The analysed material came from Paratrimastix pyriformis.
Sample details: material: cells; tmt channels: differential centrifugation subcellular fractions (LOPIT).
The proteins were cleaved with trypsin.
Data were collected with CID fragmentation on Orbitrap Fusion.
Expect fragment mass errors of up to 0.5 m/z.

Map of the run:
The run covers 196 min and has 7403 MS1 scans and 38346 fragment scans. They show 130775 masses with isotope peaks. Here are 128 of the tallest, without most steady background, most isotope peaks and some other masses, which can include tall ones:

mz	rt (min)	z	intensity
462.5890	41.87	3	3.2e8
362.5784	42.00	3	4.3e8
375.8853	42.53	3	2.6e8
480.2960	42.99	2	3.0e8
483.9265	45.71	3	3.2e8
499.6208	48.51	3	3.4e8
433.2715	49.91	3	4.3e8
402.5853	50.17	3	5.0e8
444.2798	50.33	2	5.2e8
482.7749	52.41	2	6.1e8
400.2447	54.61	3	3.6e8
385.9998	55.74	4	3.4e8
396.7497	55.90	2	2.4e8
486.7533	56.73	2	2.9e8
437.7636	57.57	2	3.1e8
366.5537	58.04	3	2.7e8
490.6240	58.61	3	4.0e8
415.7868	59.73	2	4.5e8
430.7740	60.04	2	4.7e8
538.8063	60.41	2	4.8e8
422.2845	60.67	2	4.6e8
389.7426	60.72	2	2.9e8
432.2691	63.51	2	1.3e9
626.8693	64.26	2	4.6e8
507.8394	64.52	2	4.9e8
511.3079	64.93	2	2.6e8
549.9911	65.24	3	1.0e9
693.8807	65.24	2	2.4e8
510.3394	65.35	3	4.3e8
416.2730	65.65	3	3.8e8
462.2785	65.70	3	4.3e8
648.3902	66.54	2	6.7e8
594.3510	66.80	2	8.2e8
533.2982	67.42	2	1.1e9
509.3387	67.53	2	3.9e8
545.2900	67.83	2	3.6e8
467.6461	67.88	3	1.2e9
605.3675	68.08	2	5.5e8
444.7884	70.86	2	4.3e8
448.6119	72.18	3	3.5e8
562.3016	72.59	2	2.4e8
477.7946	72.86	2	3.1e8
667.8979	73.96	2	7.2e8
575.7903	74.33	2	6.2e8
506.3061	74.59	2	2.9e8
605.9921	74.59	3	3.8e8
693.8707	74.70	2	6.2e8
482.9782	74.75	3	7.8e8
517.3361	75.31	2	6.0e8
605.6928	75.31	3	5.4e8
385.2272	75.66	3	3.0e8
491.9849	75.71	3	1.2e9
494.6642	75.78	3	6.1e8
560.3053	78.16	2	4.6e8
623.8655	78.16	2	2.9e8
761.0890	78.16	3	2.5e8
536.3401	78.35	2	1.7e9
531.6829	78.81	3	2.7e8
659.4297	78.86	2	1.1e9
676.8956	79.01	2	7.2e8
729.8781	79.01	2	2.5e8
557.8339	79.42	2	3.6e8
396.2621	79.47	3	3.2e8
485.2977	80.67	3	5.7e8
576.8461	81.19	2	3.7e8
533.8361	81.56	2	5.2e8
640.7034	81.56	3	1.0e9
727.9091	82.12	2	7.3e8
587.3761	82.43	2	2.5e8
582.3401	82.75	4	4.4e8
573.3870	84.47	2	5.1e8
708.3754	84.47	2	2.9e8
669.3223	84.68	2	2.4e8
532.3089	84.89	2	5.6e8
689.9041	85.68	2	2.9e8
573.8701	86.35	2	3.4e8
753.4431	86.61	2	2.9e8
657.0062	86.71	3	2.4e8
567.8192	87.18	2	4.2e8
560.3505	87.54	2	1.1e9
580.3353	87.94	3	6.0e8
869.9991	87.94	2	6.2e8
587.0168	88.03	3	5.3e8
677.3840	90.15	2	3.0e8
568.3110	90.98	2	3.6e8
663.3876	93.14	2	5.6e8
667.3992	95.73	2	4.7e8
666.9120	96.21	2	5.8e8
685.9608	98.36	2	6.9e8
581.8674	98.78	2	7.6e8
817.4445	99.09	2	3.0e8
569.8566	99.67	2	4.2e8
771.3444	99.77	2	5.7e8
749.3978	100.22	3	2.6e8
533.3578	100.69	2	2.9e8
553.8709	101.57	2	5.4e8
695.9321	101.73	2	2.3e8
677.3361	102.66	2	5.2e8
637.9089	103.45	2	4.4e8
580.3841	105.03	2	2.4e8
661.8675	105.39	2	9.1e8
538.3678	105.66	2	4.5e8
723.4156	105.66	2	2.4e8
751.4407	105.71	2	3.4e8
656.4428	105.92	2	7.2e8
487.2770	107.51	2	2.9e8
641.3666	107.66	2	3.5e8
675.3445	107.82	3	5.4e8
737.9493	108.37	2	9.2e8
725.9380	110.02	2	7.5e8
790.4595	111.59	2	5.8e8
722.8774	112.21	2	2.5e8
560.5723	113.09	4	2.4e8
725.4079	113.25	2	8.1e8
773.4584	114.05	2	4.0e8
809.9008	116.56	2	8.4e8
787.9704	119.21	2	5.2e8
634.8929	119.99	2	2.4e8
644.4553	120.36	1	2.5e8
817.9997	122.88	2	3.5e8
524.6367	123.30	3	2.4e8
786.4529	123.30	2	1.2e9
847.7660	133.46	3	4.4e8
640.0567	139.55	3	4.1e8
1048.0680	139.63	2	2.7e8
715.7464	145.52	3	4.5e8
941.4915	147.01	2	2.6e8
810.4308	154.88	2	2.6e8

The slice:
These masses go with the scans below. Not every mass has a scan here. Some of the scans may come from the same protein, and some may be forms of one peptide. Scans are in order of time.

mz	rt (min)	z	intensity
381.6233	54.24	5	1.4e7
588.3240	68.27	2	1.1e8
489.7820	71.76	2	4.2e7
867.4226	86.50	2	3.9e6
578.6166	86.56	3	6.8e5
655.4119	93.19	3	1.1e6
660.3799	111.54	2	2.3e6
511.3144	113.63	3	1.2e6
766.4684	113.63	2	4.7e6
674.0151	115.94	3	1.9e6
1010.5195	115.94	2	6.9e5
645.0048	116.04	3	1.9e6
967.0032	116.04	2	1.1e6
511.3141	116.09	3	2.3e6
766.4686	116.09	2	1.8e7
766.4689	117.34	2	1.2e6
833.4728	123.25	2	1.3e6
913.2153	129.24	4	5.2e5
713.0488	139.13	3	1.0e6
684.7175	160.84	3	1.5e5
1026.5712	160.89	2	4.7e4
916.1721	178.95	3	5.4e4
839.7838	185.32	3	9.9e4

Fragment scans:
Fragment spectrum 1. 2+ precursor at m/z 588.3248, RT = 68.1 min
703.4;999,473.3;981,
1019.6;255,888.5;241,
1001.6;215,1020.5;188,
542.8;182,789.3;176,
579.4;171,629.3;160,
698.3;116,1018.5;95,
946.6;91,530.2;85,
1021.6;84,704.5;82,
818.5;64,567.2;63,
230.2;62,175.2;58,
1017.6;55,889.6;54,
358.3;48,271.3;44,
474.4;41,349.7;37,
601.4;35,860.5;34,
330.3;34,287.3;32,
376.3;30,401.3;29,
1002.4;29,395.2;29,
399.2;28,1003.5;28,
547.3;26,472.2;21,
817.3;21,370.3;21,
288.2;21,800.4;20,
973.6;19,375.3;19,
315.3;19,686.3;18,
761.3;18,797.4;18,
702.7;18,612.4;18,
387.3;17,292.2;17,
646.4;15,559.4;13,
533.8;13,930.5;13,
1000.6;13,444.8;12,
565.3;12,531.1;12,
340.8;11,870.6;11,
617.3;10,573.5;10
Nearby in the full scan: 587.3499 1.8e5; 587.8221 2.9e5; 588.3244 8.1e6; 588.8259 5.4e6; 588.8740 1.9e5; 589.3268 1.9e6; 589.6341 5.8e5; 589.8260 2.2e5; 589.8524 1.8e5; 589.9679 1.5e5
Peak annotations: 175.2 = y1+ | 271.3 = y2-NH3+ | 287.3 = b1+ | 288.2 = y2+ | 330.3 = a2+ | 358.3 = b2+ | 370.3 = y3-NH3+ | 387.3 = y3+ | 473.3 = b3+ | 474.4 = b3+ 13C | 530.2 = b4+ | 531.1 = b4+ 13C | 547.3 = y4+ | 579.4 = precursor-H2O++ | 601.4 = a5+ | 629.3 = b5+ | 703.4 = y6+ | 704.5 = y6+ 13C | 789.3 = b6+ | 818.5 = y7+ | 860.5 = a7+ | 888.5 = b7+ | 889.6 = b7+ 13C | 1001.6 = b8+ | 1002.4 = b8+ 13C
Potential peptides:
1. (tmt)-GADGVC(cam)VLR, 99%
Source protein: Profilin (PAPYR_7063, A0ABQ8UHU8)

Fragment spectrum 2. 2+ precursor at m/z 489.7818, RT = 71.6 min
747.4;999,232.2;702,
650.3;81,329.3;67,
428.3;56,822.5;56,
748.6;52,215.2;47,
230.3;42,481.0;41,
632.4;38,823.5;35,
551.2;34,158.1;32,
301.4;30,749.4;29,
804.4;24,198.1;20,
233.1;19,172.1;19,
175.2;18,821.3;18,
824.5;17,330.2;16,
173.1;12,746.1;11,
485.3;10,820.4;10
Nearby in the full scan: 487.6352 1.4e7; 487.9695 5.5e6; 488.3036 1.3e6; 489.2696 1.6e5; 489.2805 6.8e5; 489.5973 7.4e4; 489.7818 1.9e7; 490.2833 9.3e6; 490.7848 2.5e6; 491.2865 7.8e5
Peak annotations: 158.1 = y1-NH3+ | 175.2 = y1+ | 215.2 = y2-NH3+ | 232.2 = y2+ | 329.3 = b1+ | 428.3 = b2+ | 481.0 = precursor-H2O++ | 485.3 = b3+ | 551.2 = y5+ | 650.3 = y6+ | 747.4 = b5+ | 748.6 = b5+ 13C | 804.4 = b6+
Potential peptides:
1. (tmt)-VVGFDGR, 99%
Source protein: Actin binding protein (PAPYR_5280, A0ABQ8UHQ0)

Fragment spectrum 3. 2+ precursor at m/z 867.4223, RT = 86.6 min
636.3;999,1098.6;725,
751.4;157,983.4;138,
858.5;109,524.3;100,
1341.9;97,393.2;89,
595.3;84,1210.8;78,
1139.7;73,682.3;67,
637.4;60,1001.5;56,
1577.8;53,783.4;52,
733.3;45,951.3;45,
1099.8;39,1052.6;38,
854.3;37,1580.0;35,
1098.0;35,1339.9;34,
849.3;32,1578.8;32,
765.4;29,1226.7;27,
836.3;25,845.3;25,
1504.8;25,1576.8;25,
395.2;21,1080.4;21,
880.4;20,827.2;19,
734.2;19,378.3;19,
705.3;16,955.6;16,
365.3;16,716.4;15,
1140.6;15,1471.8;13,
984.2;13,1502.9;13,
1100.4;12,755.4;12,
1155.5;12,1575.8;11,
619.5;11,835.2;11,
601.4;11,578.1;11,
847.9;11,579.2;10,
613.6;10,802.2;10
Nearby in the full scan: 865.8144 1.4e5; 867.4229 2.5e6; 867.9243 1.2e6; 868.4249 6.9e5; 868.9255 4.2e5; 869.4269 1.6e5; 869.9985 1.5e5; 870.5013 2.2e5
Peak annotations: 393.2 = b1+ | 395.2 = y3+ | 524.3 = b2+ | 595.3 = b3+ | 636.3 = y6+ | 637.4 = y6+ 13C | 682.3 = b4+ | 733.3 = y7-H2O+ | 734.2 = y7-H2O+ 13C | 751.4 = y7+ | 765.4 = b5-H2O+ | 783.4 = b5+ | 836.3 = b6-H2O+ | 854.3 = b6+ | 858.5 = precursor-H2O++ | 951.3 = y9+ | 983.4 = b7+ | 1052.6 = y10+ | 1080.4 = b8-H2O+ | 1098.6 = b8+ | 1099.8 = b8+ 13C | 1139.7 = y11+ | 1140.6 = y11+ 13C | 1210.8 = y12+ | 1226.7 = b10+ | 1339.9 = b11+ | 1341.9 = y13+
Potential peptides:
1. (tmt)-YMASTAEN(deam)GALYGR, 98%
Source protein: Profilin (PAPYR_7063, A0ABQ8UHU8)

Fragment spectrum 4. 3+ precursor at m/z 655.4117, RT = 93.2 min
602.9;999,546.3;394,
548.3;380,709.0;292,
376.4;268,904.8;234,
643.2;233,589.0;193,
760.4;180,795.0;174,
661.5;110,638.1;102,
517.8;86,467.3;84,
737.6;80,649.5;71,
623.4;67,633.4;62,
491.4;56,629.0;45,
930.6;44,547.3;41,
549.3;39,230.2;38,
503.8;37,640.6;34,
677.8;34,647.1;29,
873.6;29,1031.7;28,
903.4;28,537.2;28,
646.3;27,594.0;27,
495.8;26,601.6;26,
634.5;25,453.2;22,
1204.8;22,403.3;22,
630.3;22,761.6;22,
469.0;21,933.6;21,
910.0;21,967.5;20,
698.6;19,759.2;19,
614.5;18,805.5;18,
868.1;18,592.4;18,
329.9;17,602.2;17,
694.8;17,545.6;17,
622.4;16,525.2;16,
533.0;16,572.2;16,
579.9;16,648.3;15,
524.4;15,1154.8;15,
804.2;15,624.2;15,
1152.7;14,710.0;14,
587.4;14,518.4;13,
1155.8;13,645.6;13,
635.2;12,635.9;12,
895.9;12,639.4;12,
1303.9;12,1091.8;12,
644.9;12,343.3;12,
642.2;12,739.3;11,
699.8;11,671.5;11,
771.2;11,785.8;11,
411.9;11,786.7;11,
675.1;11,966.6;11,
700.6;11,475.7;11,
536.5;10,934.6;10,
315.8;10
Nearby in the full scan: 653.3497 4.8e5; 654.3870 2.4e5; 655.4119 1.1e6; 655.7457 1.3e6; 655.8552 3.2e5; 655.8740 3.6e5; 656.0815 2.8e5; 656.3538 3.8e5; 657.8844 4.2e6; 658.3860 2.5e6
Peak annotations: 376.4 = y1+ | 403.3 = b3++ | 467.3 = b4++ | 491.4 = y2+ | 517.8 = b5++ | 546.3 = b6++ | 548.3 = y3+ | 549.3 = y3+ 13C | 594.0 = b7-H2O++ | 602.9 = b7++ | 640.6 = b2-H2O+ | 661.5 = y4+ | 709.0 = b9++ | 737.6 = b10++ | 760.4 = y5+ | 761.6 = y5+ 13C | 795.0 = b11++ | 873.6 = y6+ | 930.6 = y7+ | 933.6 = b4+ | 934.6 = b4+ 13C | 1031.7 = y8+ | 1204.8 = b7+
Potential peptides:
1. (tmt)-K(tmt)AFQTGIVIGDK(tmt), 99%
Source protein: Profilin (PAPYR_7063, A0ABQ8UHU8)

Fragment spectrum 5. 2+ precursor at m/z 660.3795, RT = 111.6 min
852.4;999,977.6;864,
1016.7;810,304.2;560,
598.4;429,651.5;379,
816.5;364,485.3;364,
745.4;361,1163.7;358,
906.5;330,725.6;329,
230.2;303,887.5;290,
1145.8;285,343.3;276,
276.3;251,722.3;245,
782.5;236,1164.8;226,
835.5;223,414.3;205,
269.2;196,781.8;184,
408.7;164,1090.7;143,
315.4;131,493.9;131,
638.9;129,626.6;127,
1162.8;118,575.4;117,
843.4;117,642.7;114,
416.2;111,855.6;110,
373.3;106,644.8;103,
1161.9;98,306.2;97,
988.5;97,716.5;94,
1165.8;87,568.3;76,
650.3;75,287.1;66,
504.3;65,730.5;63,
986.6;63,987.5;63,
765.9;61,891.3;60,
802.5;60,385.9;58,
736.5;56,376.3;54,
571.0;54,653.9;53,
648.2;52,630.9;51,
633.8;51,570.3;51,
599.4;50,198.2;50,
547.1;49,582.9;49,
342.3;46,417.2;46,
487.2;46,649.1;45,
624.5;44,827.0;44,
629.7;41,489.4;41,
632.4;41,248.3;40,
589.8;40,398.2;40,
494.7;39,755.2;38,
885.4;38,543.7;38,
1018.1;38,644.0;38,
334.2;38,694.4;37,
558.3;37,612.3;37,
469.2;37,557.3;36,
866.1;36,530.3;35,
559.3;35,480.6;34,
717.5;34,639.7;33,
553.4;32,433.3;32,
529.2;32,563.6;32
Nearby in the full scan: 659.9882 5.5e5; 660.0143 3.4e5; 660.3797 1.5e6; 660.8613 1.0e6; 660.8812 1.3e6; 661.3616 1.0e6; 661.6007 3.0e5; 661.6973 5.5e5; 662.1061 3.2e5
Peak annotations: 287.1 = y2-NH3+ | 304.2 = y2+ | 315.4 = a1+ | 343.3 = b1+ | 414.3 = b2+ | 416.2 = y3-NH3+ | 433.3 = y3+ | 485.3 = b3+ | 487.2 = y4-NH3+ | 504.3 = y4+ | 557.3 = y5-H2O+ | 558.3 = y5-NH3+ | 575.4 = y5+ | 598.4 = b4+ | 599.4 = b4+ 13C | 651.5 = precursor-H2O++ | 722.3 = y6+ | 745.4 = b5+ | 816.5 = b6+ | 835.5 = y7+ | 887.5 = b7+ | 906.5 = y8+ | 977.6 = y9+ | 1016.7 = b8+ | 1145.8 = b9+
Potential peptides:
1. (tmt)-IAAIFAAEER, 99%
Source protein: Profilin (PAPYR_7063, A0ABQ8UHU8)

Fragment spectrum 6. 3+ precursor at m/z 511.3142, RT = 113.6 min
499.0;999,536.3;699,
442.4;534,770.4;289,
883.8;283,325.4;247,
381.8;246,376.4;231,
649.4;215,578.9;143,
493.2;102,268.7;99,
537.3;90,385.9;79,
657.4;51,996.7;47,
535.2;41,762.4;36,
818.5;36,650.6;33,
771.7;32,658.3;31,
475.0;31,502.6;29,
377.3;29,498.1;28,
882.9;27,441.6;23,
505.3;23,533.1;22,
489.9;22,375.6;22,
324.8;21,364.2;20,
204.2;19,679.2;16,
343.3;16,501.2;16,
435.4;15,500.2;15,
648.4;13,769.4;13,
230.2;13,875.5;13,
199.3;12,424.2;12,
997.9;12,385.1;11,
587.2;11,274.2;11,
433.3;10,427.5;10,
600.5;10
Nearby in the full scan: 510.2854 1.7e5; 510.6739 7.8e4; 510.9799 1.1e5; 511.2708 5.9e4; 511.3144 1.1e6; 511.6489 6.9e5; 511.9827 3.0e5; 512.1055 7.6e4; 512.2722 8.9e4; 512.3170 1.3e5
Peak annotations: 268.7 = y2++ | 325.4 = y3++ | 376.4 = y1+ | 377.3 = y1+ 13C | 381.8 = y4++ | 385.9 = b6++ | 442.4 = b7++ | 489.9 = b8-H2O++ | 499.0 = b8++ | 505.3 = precursor-H2O+++ | 536.3 = y2+ | 537.3 = y2+ 13C | 578.9 = b9++ | 649.4 = y3+ | 650.6 = y3+ 13C | 657.4 = b5+ | 762.4 = y4+ | 770.4 = b6+ | 875.5 = y5+ | 996.7 = b8+
Potential peptides:
1. (tmt)-VVGN(deam)GILLC(cam)K(tmt), 95%
Source protein: Actin binding protein (PAPYR_5280, A0ABQ8UHQ0)

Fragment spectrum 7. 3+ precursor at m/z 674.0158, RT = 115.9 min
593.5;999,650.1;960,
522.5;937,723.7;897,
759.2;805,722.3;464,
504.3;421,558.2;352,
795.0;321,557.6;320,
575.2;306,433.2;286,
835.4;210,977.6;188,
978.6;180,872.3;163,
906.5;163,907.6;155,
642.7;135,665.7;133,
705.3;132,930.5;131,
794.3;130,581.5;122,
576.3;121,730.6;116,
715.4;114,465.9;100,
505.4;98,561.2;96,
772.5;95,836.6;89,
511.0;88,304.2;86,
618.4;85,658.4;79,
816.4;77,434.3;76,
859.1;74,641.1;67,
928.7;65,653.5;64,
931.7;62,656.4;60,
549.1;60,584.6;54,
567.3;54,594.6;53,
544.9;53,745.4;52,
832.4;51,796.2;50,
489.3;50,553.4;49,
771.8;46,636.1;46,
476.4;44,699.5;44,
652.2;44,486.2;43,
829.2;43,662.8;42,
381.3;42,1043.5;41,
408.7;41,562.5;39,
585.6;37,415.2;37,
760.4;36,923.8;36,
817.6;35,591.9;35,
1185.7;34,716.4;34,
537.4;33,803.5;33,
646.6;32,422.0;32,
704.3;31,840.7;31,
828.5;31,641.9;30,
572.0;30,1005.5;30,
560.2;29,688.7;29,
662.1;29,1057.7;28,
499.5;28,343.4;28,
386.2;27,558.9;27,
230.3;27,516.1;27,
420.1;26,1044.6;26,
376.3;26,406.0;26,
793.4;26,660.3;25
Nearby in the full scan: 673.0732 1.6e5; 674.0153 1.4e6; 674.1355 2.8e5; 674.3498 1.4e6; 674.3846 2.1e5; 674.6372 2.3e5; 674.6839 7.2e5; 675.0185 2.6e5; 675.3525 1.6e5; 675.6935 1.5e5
Relative to scan 5, this peptide measures about 700.28 Da heavier. The peaks in common include scan 5's y2+, y3+, y4+, y5+, y6+, y7+, y8+ and y9+. Shifted by that mass: scan 5's b1+ to 1043.5 (b8+ here), b3+ to 1185.7 (b10+ here).
Peak annotations: 304.2 = y2+ | 415.2 = y3-H2O+ | 433.2 = y3+ | 434.3 = y3+ 13C | 465.9 = b7++ | 486.2 = y4-H2O+ | 489.3 = y9++ | 504.3 = y4+ | 505.4 = y4+ 13C | 522.5 = b8++ | 557.6 = b9++ | 575.2 = y5+ | 576.3 = y5+ 13C | 593.5 = b10++ | 650.1 = b11++ | 705.3 = y6-NH3+ | 715.4 = y14-H2O++ | 722.3 = y6+ | 723.7 = b12++ | 745.4 = b5+ | 759.2 = b13++ | 794.3 = b14++ | 816.4 = b6+ | 817.6 = b6+ 13C | 835.4 = y7+ | 836.6 = y7+ 13C | 906.5 = y8+ | 930.5 = b7+ | 931.7 = b7+ 13C | 977.6 = y9+ | 1043.5 = b8+ | 1044.6 = b8+ 13C | 1185.7 = b10+
Potential peptides:
1. (tmt)-SQQDGANIAAIFAAEER, 99%
Source protein: Profilin (PAPYR_7063, A0ABQ8UHU8)

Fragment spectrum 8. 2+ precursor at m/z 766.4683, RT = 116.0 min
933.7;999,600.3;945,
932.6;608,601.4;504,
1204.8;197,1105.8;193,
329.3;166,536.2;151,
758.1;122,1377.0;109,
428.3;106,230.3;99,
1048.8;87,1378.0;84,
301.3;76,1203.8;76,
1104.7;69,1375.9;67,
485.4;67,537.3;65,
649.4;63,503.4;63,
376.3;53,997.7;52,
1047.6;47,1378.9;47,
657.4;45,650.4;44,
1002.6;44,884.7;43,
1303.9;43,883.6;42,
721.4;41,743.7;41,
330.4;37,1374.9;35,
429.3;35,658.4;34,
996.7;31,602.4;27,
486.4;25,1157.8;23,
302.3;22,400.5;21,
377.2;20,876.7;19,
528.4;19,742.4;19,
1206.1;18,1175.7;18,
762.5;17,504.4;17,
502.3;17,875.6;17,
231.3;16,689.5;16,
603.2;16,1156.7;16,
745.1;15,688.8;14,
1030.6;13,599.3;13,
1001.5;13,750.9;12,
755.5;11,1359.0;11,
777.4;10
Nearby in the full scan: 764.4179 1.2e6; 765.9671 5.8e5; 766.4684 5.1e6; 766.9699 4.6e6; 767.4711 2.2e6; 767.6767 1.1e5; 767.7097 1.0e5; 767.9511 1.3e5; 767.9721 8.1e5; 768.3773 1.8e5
The same neutral mass as scan 6, in a different charge state, but 2 min later. Shared peaks include scan 6's b5+, b8+, y1+, y2+, y3+ and y4+.
Peak annotations: 301.3 = a1+ | 329.3 = b1+ | 376.3 = y1+ | 400.5 = a2+ | 428.3 = b2+ | 429.3 = b2+ 13C | 485.4 = b3+ | 486.4 = b3+ 13C | 536.2 = y2+ | 537.3 = y2+ 13C | 600.3 = b4+ | 649.4 = y3+ | 657.4 = b5+ | 762.5 = y4+ | 883.6 = b7+ | 932.6 = y6+ | 996.7 = b8+ | 1047.6 = y7+ | 1104.7 = y8+ | 1203.8 = y9+
Potential peptides:
1. (tmt)-VVGN(deam)GILLC(cam)K(tmt), 99%
Source protein: Actin binding protein (PAPYR_5280, A0ABQ8UHQ0)

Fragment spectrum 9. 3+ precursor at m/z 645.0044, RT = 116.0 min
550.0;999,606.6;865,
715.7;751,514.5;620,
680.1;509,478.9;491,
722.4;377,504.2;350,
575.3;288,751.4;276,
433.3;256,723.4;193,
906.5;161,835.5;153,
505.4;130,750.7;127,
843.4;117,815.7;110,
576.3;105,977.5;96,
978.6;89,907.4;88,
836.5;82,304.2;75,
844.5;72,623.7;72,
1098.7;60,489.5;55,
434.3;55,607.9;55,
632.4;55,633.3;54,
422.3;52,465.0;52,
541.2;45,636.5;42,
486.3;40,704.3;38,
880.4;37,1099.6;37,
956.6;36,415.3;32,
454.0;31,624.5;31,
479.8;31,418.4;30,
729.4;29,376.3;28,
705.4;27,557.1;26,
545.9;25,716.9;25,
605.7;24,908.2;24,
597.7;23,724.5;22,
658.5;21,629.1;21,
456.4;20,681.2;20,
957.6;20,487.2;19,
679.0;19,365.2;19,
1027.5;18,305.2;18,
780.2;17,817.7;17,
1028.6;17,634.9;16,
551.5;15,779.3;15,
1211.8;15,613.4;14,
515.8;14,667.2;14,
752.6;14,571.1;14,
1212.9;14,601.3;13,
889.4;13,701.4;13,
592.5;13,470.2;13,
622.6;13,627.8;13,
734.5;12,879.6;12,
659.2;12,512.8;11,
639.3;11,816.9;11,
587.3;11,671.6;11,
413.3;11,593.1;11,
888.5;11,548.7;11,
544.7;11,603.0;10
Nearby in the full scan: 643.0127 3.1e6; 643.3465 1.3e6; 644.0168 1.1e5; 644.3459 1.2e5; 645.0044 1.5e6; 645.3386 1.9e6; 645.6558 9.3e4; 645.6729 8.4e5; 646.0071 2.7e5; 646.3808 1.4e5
Compared with scan 7, this peptide measures about 87.03 Da lighter. Recurring here: that scan's y3+, y4+, y5+, y6+, y7+, y8+, y9+ and y9++. Moved by the same mass, divided by the ion's charge: that scan's b6+ to 729.4 (b5+ here), b7+ to 843.4 (b6+ here), b8+ to 956.6 (b7+ here), b8++ to 478.9 (b7++ here), b9++ to 514.5 (b8++ here).
Peak annotations: 304.2 = y2+ | 415.3 = y3-H2O+ | 418.4 = y7++ | 433.3 = y3+ | 434.3 = y3+ 13C | 478.9 = b7++ | 489.5 = y9++ | 504.2 = y4+ | 505.4 = y4+ 13C | 514.5 = b8++ | 545.9 = y10++ | 550.0 = b9++ | 575.3 = y5+ | 576.3 = y5+ 13C | 606.6 = b10++ | 680.1 = b11++ | 704.3 = y6-H2O+ | 715.7 = b12++ | 722.4 = y6+ | 723.4 = y6+ 13C | 729.4 = b5+ | 751.4 = b13++ | 815.7 = b14++ | 835.5 = y7+ | 836.5 = y7+ 13C | 843.4 = b6+ | 844.5 = b6+ 13C | 906.5 = y8+ | 907.4 = y8+ 13C | 956.6 = b7+ | 957.6 = b7+ 13C | 977.5 = y9+ | 1098.7 = b9+ | 1099.6 = b9+ 13C
Potential peptides:
1. (tmt)-QQDGANIAAIFAAEER, 99%
Source protein: Profilin (PAPYR_7063, A0ABQ8UHU8)

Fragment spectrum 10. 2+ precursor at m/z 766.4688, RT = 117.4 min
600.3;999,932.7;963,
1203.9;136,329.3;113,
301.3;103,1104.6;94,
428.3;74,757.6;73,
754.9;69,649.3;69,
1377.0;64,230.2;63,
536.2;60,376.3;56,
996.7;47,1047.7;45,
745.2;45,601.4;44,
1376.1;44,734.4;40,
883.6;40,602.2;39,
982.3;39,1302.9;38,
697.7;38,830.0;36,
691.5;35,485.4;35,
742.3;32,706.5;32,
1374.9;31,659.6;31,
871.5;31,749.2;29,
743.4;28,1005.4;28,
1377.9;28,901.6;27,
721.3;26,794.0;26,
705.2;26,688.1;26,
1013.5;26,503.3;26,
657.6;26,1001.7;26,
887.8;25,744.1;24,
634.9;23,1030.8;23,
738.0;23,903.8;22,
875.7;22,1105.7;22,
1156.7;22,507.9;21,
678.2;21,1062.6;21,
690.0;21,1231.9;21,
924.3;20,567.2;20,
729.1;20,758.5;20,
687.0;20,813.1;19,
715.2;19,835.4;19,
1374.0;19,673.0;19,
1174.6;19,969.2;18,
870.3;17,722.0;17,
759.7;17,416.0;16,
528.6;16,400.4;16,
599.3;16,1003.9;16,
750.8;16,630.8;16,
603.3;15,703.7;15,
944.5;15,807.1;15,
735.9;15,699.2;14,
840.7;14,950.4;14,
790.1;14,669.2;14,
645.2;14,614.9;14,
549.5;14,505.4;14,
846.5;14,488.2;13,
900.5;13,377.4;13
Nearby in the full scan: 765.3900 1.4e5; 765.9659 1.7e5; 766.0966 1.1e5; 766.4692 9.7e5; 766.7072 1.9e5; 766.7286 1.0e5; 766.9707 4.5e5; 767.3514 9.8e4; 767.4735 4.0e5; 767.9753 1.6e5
The same precursor as scan 8. Shared peaks include that scan's b8+, y1+, y2+, y3+, y6+, y7+, y8+ and y9+.
Peak annotations: 301.3 = a1+ | 329.3 = b1+ | 376.3 = y1+ | 377.4 = y1+ 13C | 428.3 = b2+ | 485.4 = b3+ | 536.2 = y2+ | 600.3 = b4+ | 601.4 = b4+ 13C | 649.3 = y3+ | 757.6 = precursor-H2O++ | 875.7 = y5+ | 883.6 = b7+ | 932.7 = y6+ | 996.7 = b8+ | 1047.7 = y7+ | 1104.6 = y8+ | 1105.7 = y8+ 13C | 1156.7 = b9+ | 1203.9 = y9+
Potential peptides:
1. (tmt)-VVGN(deam)GILLC(cam)K(tmt), 99%
Source protein: Actin binding protein (PAPYR_5280, A0ABQ8UHQ0)

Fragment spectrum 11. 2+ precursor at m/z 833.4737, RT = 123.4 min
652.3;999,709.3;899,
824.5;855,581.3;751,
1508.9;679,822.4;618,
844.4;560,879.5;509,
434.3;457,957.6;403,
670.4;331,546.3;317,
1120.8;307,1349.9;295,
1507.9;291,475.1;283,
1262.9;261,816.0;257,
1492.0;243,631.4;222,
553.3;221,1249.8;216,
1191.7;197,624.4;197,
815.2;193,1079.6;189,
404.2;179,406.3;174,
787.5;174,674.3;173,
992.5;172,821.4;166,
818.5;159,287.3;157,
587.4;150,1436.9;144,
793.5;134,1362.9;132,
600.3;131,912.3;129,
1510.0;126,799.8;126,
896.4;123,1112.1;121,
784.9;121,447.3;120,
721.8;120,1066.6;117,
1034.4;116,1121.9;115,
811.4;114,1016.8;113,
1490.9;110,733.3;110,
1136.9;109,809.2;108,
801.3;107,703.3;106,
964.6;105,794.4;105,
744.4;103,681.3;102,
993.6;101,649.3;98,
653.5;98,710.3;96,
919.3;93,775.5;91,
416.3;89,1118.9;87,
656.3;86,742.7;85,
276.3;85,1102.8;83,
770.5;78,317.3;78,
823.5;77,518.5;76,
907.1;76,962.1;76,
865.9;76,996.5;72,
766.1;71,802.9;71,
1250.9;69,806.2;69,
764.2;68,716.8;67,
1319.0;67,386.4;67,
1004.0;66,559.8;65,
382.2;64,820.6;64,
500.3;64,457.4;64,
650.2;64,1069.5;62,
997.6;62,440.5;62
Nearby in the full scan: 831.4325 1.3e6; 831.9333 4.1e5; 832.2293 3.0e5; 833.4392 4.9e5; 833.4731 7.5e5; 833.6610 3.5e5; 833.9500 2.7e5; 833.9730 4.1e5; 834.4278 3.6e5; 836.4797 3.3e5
Peak annotations: 317.3 = b1+ | 386.4 = b2-H2O+ | 404.2 = b2+ | 447.3 = a3+ | 457.4 = b3-H2O+ | 475.1 = b3+ | 518.5 = a4+ | 546.3 = b4+ | 587.4 = y5+ | 656.3 = y6-H2O+ | 674.3 = y6+ | 681.3 = a5+ | 709.3 = b5+ | 710.3 = b5+ 13C | 770.5 = y7-NH3+ | 787.5 = y7+ | 822.4 = b6+ | 823.5 = b6+ 13C | 824.5 = precursor-H2O++ | 844.4 = y8+ | 879.5 = b7+ | 957.6 = y9+ | 992.5 = b8+ | 993.6 = b8+ 13C | 1079.6 = b9+ | 1120.8 = y10+ | 1121.9 = y10+ 13C | 1191.7 = y11+ | 1249.8 = b11+ | 1250.9 = b11+ 13C | 1262.9 = y12+ | 1349.9 = y13+ | 1362.9 = b12+ | 1492.0 = b13+
Potential peptides:
1. (tmt)-SSAAYIGLSGLLER, 99%
Source protein: Uncharacterized protein (PAPYR_804, A0ABQ8UXD9)

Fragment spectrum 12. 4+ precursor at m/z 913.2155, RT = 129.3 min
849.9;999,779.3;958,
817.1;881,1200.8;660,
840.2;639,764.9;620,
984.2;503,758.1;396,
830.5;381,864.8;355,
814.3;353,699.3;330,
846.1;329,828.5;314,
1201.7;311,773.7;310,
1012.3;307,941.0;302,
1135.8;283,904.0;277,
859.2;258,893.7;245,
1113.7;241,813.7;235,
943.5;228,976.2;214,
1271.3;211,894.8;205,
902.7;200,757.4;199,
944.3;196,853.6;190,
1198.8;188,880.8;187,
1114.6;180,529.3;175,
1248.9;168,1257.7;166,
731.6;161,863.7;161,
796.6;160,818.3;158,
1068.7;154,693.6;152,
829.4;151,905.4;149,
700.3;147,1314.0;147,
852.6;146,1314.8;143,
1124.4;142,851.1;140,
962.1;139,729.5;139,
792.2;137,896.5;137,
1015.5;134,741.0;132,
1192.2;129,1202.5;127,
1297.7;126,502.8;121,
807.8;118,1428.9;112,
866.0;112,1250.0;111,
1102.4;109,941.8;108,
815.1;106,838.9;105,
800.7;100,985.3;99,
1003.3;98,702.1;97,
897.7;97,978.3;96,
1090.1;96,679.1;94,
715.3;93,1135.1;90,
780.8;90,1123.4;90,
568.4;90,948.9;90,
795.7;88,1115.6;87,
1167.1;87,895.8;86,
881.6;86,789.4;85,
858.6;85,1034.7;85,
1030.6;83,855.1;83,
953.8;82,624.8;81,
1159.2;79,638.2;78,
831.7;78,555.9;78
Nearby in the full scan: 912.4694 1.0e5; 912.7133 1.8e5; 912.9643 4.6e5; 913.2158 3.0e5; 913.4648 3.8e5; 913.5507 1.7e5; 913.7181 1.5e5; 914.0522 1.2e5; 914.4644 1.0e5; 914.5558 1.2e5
Peak annotations: 693.6 = b10++ | 699.3 = y6+ | 700.3 = y6+ 13C | 779.3 = b18+++ | 814.3 = b12++ | 817.1 = b19+++ | 828.5 = y7+ | 829.4 = y7+ 13C | 846.1 = b20+++ | 849.9 = b13++ | 863.7 = y15++ | 941.0 = b23+++ | 943.5 = y8+ | 962.1 = b15++ | 976.2 = y17++ | 984.2 = b24+++ | 1030.6 = b16++ | 1113.7 = y10+ | 1114.6 = y10+ 13C | 1135.8 = b8+ | 1159.2 = b18-H2O++ | 1200.8 = y11+ or y21++ | 1314.0 = y23++ or y12+ | 1428.9 = y13+
Potential peptides:
1. (tmt)-DSINYTVLLHQIAPQHC(cam)DLSGLDEPNLEAR via the M+2 peak, 90%
2. (tmt)-DSINYTVLLHQIAPQHC(cam)DLSGLDEPN(deam)LEAR via the M+1 peak, 5%
The extra dalton could be deamidation or an isotope peak.
Source protein: Actin binding protein (PAPYR_5280, A0ABQ8UHQ0)

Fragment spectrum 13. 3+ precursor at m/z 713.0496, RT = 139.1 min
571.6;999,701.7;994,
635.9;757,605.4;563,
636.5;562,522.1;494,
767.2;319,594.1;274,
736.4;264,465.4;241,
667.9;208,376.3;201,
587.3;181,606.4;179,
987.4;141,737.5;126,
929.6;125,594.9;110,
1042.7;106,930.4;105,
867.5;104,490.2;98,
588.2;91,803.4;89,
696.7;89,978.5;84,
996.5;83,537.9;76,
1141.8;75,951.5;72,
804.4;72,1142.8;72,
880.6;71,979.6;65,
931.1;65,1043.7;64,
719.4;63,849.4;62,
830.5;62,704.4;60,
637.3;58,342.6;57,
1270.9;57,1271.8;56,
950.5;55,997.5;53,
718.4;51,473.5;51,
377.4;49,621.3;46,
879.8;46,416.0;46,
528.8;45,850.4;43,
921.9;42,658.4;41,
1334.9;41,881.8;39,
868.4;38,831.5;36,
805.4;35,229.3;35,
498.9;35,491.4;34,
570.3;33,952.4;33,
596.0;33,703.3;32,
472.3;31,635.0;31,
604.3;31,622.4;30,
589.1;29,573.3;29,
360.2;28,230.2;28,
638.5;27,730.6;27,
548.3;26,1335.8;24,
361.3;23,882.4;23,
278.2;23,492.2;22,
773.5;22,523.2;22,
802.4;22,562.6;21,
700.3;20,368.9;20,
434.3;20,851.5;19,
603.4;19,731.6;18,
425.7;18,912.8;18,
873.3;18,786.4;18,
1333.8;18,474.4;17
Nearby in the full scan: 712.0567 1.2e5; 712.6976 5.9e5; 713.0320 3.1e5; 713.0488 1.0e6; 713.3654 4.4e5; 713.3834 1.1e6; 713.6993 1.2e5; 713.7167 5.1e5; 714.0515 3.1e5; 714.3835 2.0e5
Peak annotations: 376.3 = y1+ | 377.4 = y1+ 13C | 465.4 = b6++ | 472.3 = b2+ | 522.1 = b7++ | 548.3 = y7++ | 571.6 = b8++ | 573.3 = b3+ | 587.3 = y3-H2O+ | 588.2 = y3-H2O+ 13C | 605.4 = y3+ | 606.4 = y3+ 13C | 635.9 = b9++ | 701.7 = b10++ | 719.4 = y4-NH3+ | 736.4 = y4+ | 737.5 = y4+ 13C | 767.2 = b11++ | 830.5 = b5+ | 831.5 = b5+ 13C | 849.4 = y5-H2O+ | 867.5 = y5+ | 868.4 = y5+ 13C | 929.6 = b6+ | 978.5 = y6-H2O+ | 979.6 = y6-H2O+ 13C | 996.5 = y6+ | 997.5 = y6+ 13C | 1042.7 = b7+ | 1043.7 = b7+ 13C | 1141.8 = b8+ | 1270.9 = b9+ | 1271.8 = b9+ 13C
Potential peptides:
1. (tmt)-EITEQVLVEMMNN(deam)K(tmt), 50%
2. (tmt)-EITEQVLVEMMN(deam)NK(tmt), 45%
Same sequence; the site is what is uncertain.
Source protein: Actin binding protein (PAPYR_5280, A0ABQ8UHQ0)

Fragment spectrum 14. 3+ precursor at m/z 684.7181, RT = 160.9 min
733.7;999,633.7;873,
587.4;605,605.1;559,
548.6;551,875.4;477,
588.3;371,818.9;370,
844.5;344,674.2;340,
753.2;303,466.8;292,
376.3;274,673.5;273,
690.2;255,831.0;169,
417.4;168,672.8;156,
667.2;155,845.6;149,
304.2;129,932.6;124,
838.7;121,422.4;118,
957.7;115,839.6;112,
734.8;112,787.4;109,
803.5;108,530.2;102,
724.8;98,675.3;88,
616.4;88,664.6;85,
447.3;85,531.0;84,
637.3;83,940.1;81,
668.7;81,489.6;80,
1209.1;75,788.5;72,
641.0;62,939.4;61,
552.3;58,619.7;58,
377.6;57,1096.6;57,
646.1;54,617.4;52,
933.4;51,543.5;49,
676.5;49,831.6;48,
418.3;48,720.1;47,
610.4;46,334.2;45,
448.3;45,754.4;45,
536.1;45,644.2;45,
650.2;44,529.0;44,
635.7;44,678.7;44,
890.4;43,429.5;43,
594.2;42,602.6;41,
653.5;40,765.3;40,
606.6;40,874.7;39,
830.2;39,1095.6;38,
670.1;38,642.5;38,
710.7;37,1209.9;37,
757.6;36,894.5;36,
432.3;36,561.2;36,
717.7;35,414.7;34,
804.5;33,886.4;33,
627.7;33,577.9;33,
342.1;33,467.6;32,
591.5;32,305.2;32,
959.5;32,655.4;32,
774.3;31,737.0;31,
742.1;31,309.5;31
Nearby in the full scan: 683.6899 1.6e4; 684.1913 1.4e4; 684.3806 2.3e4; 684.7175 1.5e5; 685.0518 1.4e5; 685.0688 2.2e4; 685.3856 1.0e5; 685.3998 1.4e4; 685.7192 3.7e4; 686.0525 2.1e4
Relative to scan 11, this peptide measures about 386.20 Da heavier. The peaks in common include scan 11's y5+, y6+, y7+, y8+ and y9+. Moved by the same mass: that scan's b4+ to 932.6 (b8+ here), b5+ to 1095.6 (b9+ here).
Peak annotations: 304.2 = y2+ | 417.4 = y3+ | 418.3 = y3+ 13C | 432.3 = b2+ | 466.8 = b8++ | 530.2 = y4+ | 548.6 = b9++ | 587.4 = y5+ | 605.1 = b10++ | 616.4 = b4+ | 633.7 = b11++ | 674.2 = y6+ | 690.2 = b12++ | 733.7 = b13++ | 753.2 = b14-H2O++ | 787.4 = y7+ | 788.5 = y7+ 13C | 818.9 = b15++ | 844.5 = y8+ | 845.6 = y8+ 13C | 875.4 = b16++ | 932.6 = b8+ | 957.7 = y9+ | 1095.6 = b9+
Potential peptides:
1. (tmt)-MAALSSAAYIGLSGLLER, 99%
Source protein: Uncharacterized protein (PAPYR_804, A0ABQ8UXD9)

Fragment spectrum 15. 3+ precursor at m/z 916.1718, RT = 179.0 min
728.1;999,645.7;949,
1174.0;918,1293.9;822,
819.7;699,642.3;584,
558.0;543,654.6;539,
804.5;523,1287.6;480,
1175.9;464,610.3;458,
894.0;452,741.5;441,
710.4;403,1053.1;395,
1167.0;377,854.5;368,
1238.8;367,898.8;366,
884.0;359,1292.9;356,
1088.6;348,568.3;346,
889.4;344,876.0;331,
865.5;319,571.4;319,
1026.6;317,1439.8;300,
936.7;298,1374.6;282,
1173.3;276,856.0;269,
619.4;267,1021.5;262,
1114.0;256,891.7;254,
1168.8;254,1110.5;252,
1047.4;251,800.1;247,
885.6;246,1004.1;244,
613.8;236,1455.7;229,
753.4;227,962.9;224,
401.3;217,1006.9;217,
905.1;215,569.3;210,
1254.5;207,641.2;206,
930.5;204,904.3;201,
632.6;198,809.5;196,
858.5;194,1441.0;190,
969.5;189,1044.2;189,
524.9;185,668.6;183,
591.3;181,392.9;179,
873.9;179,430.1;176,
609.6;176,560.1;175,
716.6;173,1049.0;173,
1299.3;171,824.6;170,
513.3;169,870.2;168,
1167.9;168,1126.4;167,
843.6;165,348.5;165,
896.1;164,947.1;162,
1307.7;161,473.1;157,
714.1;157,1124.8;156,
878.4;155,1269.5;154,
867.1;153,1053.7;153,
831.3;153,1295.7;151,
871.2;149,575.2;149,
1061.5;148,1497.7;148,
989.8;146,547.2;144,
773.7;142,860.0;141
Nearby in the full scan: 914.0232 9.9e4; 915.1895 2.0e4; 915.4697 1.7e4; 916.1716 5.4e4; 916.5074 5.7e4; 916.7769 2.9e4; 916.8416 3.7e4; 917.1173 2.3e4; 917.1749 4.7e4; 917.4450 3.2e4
Peak annotations: 401.3 = y3+ | 568.3 = b8++ | 571.4 = y5+ | 642.3 = y6+ | 654.6 = b10++ | 710.4 = b4+ | 728.1 = b11++ | 741.5 = y7+ | 854.5 = y8+ | 889.4 = b14++ | 947.1 = b15++ | 969.5 = y9+ | 1044.2 = b17-H2O++ | 1053.1 = b17++ | 1088.6 = b18++ | 1174.0 = b20++ | 1292.9 = y12+ | 1307.7 = b10+ | 1439.8 = y13+
Potential peptides:
1. (tmt)-DLHDPSLQTAFPLLDLVAAVEPR, 99%
Source protein: Actin binding protein (PAPYR_5280, A0ABQ8UHQ0)

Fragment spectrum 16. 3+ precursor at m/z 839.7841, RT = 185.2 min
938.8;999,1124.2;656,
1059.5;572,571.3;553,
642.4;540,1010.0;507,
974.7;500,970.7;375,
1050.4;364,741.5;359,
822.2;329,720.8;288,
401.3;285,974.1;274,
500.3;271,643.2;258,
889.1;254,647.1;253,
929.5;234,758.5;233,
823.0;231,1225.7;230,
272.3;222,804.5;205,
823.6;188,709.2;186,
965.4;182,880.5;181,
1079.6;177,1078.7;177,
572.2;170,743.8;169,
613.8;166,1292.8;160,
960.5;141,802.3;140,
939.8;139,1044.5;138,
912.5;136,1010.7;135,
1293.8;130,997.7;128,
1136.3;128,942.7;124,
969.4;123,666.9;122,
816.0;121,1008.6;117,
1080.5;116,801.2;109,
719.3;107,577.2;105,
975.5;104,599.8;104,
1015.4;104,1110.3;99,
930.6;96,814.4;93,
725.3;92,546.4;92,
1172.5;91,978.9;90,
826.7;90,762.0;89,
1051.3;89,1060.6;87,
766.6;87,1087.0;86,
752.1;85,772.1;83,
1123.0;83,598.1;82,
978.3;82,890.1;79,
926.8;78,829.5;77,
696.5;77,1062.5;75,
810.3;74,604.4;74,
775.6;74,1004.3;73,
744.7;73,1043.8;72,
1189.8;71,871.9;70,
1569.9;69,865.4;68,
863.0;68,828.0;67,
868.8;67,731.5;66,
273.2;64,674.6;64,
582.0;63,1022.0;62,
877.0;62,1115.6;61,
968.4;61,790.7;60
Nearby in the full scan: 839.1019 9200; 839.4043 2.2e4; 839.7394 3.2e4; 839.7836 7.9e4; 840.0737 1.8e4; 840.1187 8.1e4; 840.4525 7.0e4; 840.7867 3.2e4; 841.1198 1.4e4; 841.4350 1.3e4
Compared with scan 15, the neutral mass is about 229.16 Da lighter. The peaks in common include scan 15's y3+, y5+, y6+, y7+ and y12+. Shifted by that mass, divided by the ion's charge: scan 15's b10+ to 1078.7, b11++ to 613.8, b17++ to 938.8, b18++ to 974.1, b20++ to 1059.5.
Peak annotations: 272.3 = y2+ | 401.3 = y3+ | 500.3 = y4+ | 571.3 = y5+ | 572.2 = y5+ 13C | 604.4 = b11-H2O++ | 613.8 = b11++ | 642.4 = y6+ | 643.2 = y6+ 13C | 647.1 = y12++ | 720.8 = y13++ | 741.5 = y7+ | 823.6 = b15-H2O++ | 889.1 = b16++ | 929.5 = b17-H2O++ | 938.8 = b17++ | 970.7 = y18++ | 974.1 = b18++ | 1010.0 = b19++ | 1059.5 = b20++ | 1078.7 = b10+ | 1172.5 = b22++ | 1225.7 = b11+ | 1292.8 = y12+ | 1293.8 = y12+ 13C
Potential peptides:
1. DLHDPSLQTAFPLLDLVAAVEPR, 99%
Source protein: Actin binding protein (PAPYR_5280, A0ABQ8UHQ0)

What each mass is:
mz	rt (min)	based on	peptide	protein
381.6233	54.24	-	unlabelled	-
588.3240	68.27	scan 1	(tmt)-GADGVC(cam)VLR	Profilin (A0ABQ8UHU8)
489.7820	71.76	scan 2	(tmt)-VVGFDGR	Actin binding protein (A0ABQ8UHQ0)
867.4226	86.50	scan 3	(tmt)-YMASTAEN(deam)GALYGR	Profilin (A0ABQ8UHU8)
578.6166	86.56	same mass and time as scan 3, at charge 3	(tmt)-YMASTAEN(deam)GALYGR	Profilin (A0ABQ8UHU8)
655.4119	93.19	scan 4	(tmt)-K(tmt)AFQTGIVIGDK(tmt)	Profilin (A0ABQ8UHU8)
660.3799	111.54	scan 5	(tmt)-IAAIFAAEER	Profilin (A0ABQ8UHU8)
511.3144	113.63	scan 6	(tmt)-VVGN(deam)GILLC(cam)K(tmt)	Actin binding protein (A0ABQ8UHQ0)
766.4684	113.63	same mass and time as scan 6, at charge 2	(tmt)-VVGN(deam)GILLC(cam)K(tmt)	Actin binding protein (A0ABQ8UHQ0)
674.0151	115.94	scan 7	(tmt)-SQQDGANIAAIFAAEER	Profilin (A0ABQ8UHU8)
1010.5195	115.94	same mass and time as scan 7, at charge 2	(tmt)-SQQDGANIAAIFAAEER	Profilin (A0ABQ8UHU8)
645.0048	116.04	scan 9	(tmt)-QQDGANIAAIFAAEER	Profilin (A0ABQ8UHU8)
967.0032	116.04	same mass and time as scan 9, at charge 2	(tmt)-QQDGANIAAIFAAEER	Profilin (A0ABQ8UHU8)
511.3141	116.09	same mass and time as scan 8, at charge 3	(tmt)-VVGN(deam)GILLC(cam)K(tmt)	Actin binding protein (A0ABQ8UHQ0)
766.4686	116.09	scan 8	(tmt)-VVGN(deam)GILLC(cam)K(tmt)	Actin binding protein (A0ABQ8UHQ0)
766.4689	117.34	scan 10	(tmt)-VVGN(deam)GILLC(cam)K(tmt)	Actin binding protein (A0ABQ8UHQ0)
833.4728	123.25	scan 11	(tmt)-SSAAYIGLSGLLER	Uncharacterized protein (A0ABQ8UXD9)
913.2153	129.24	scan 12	(tmt)-DSINYTVLLHQIAPQHC(cam)DLSGLDEPNLEAR via the M+2 peak	Actin binding protein (A0ABQ8UHQ0)
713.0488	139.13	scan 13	(tmt)-EITEQVLVEMMNN(deam)K(tmt) (site uncertain)	Actin binding protein (A0ABQ8UHQ0)
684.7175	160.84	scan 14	(tmt)-MAALSSAAYIGLSGLLER	Uncharacterized protein (A0ABQ8UXD9)
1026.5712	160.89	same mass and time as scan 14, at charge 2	(tmt)-MAALSSAAYIGLSGLLER	Uncharacterized protein (A0ABQ8UXD9)
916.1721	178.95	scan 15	(tmt)-DLHDPSLQTAFPLLDLVAAVEPR	Actin binding protein (A0ABQ8UHQ0)
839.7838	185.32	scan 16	DLHDPSLQTAFPLLDLVAAVEPR	Actin binding protein (A0ABQ8UHQ0)

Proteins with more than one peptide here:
- Scans 1, 3, 4, 5, 7 and 9: 6 peptides of Profilin (PAPYR_7063, A0ABQ8UHU8). These scans cover residues 38-54, 73-84, 86-99 and 101-109 of its 146 residues.
- Scans 2, 6, 8, 10, 12, 13, 15 and 16: 5 peptides of Actin binding protein (PAPYR_5280, A0ABQ8UHQ0). These scans cover residues 62-71, 205-234, 376-382, 420-433 and 445-467 of its 532 residues.
- Scans 11 and 14: 2 peptides of Uncharacterized protein (PAPYR_804, A0ABQ8UXD9). These scans cover residues 244-261 of its 324 residues.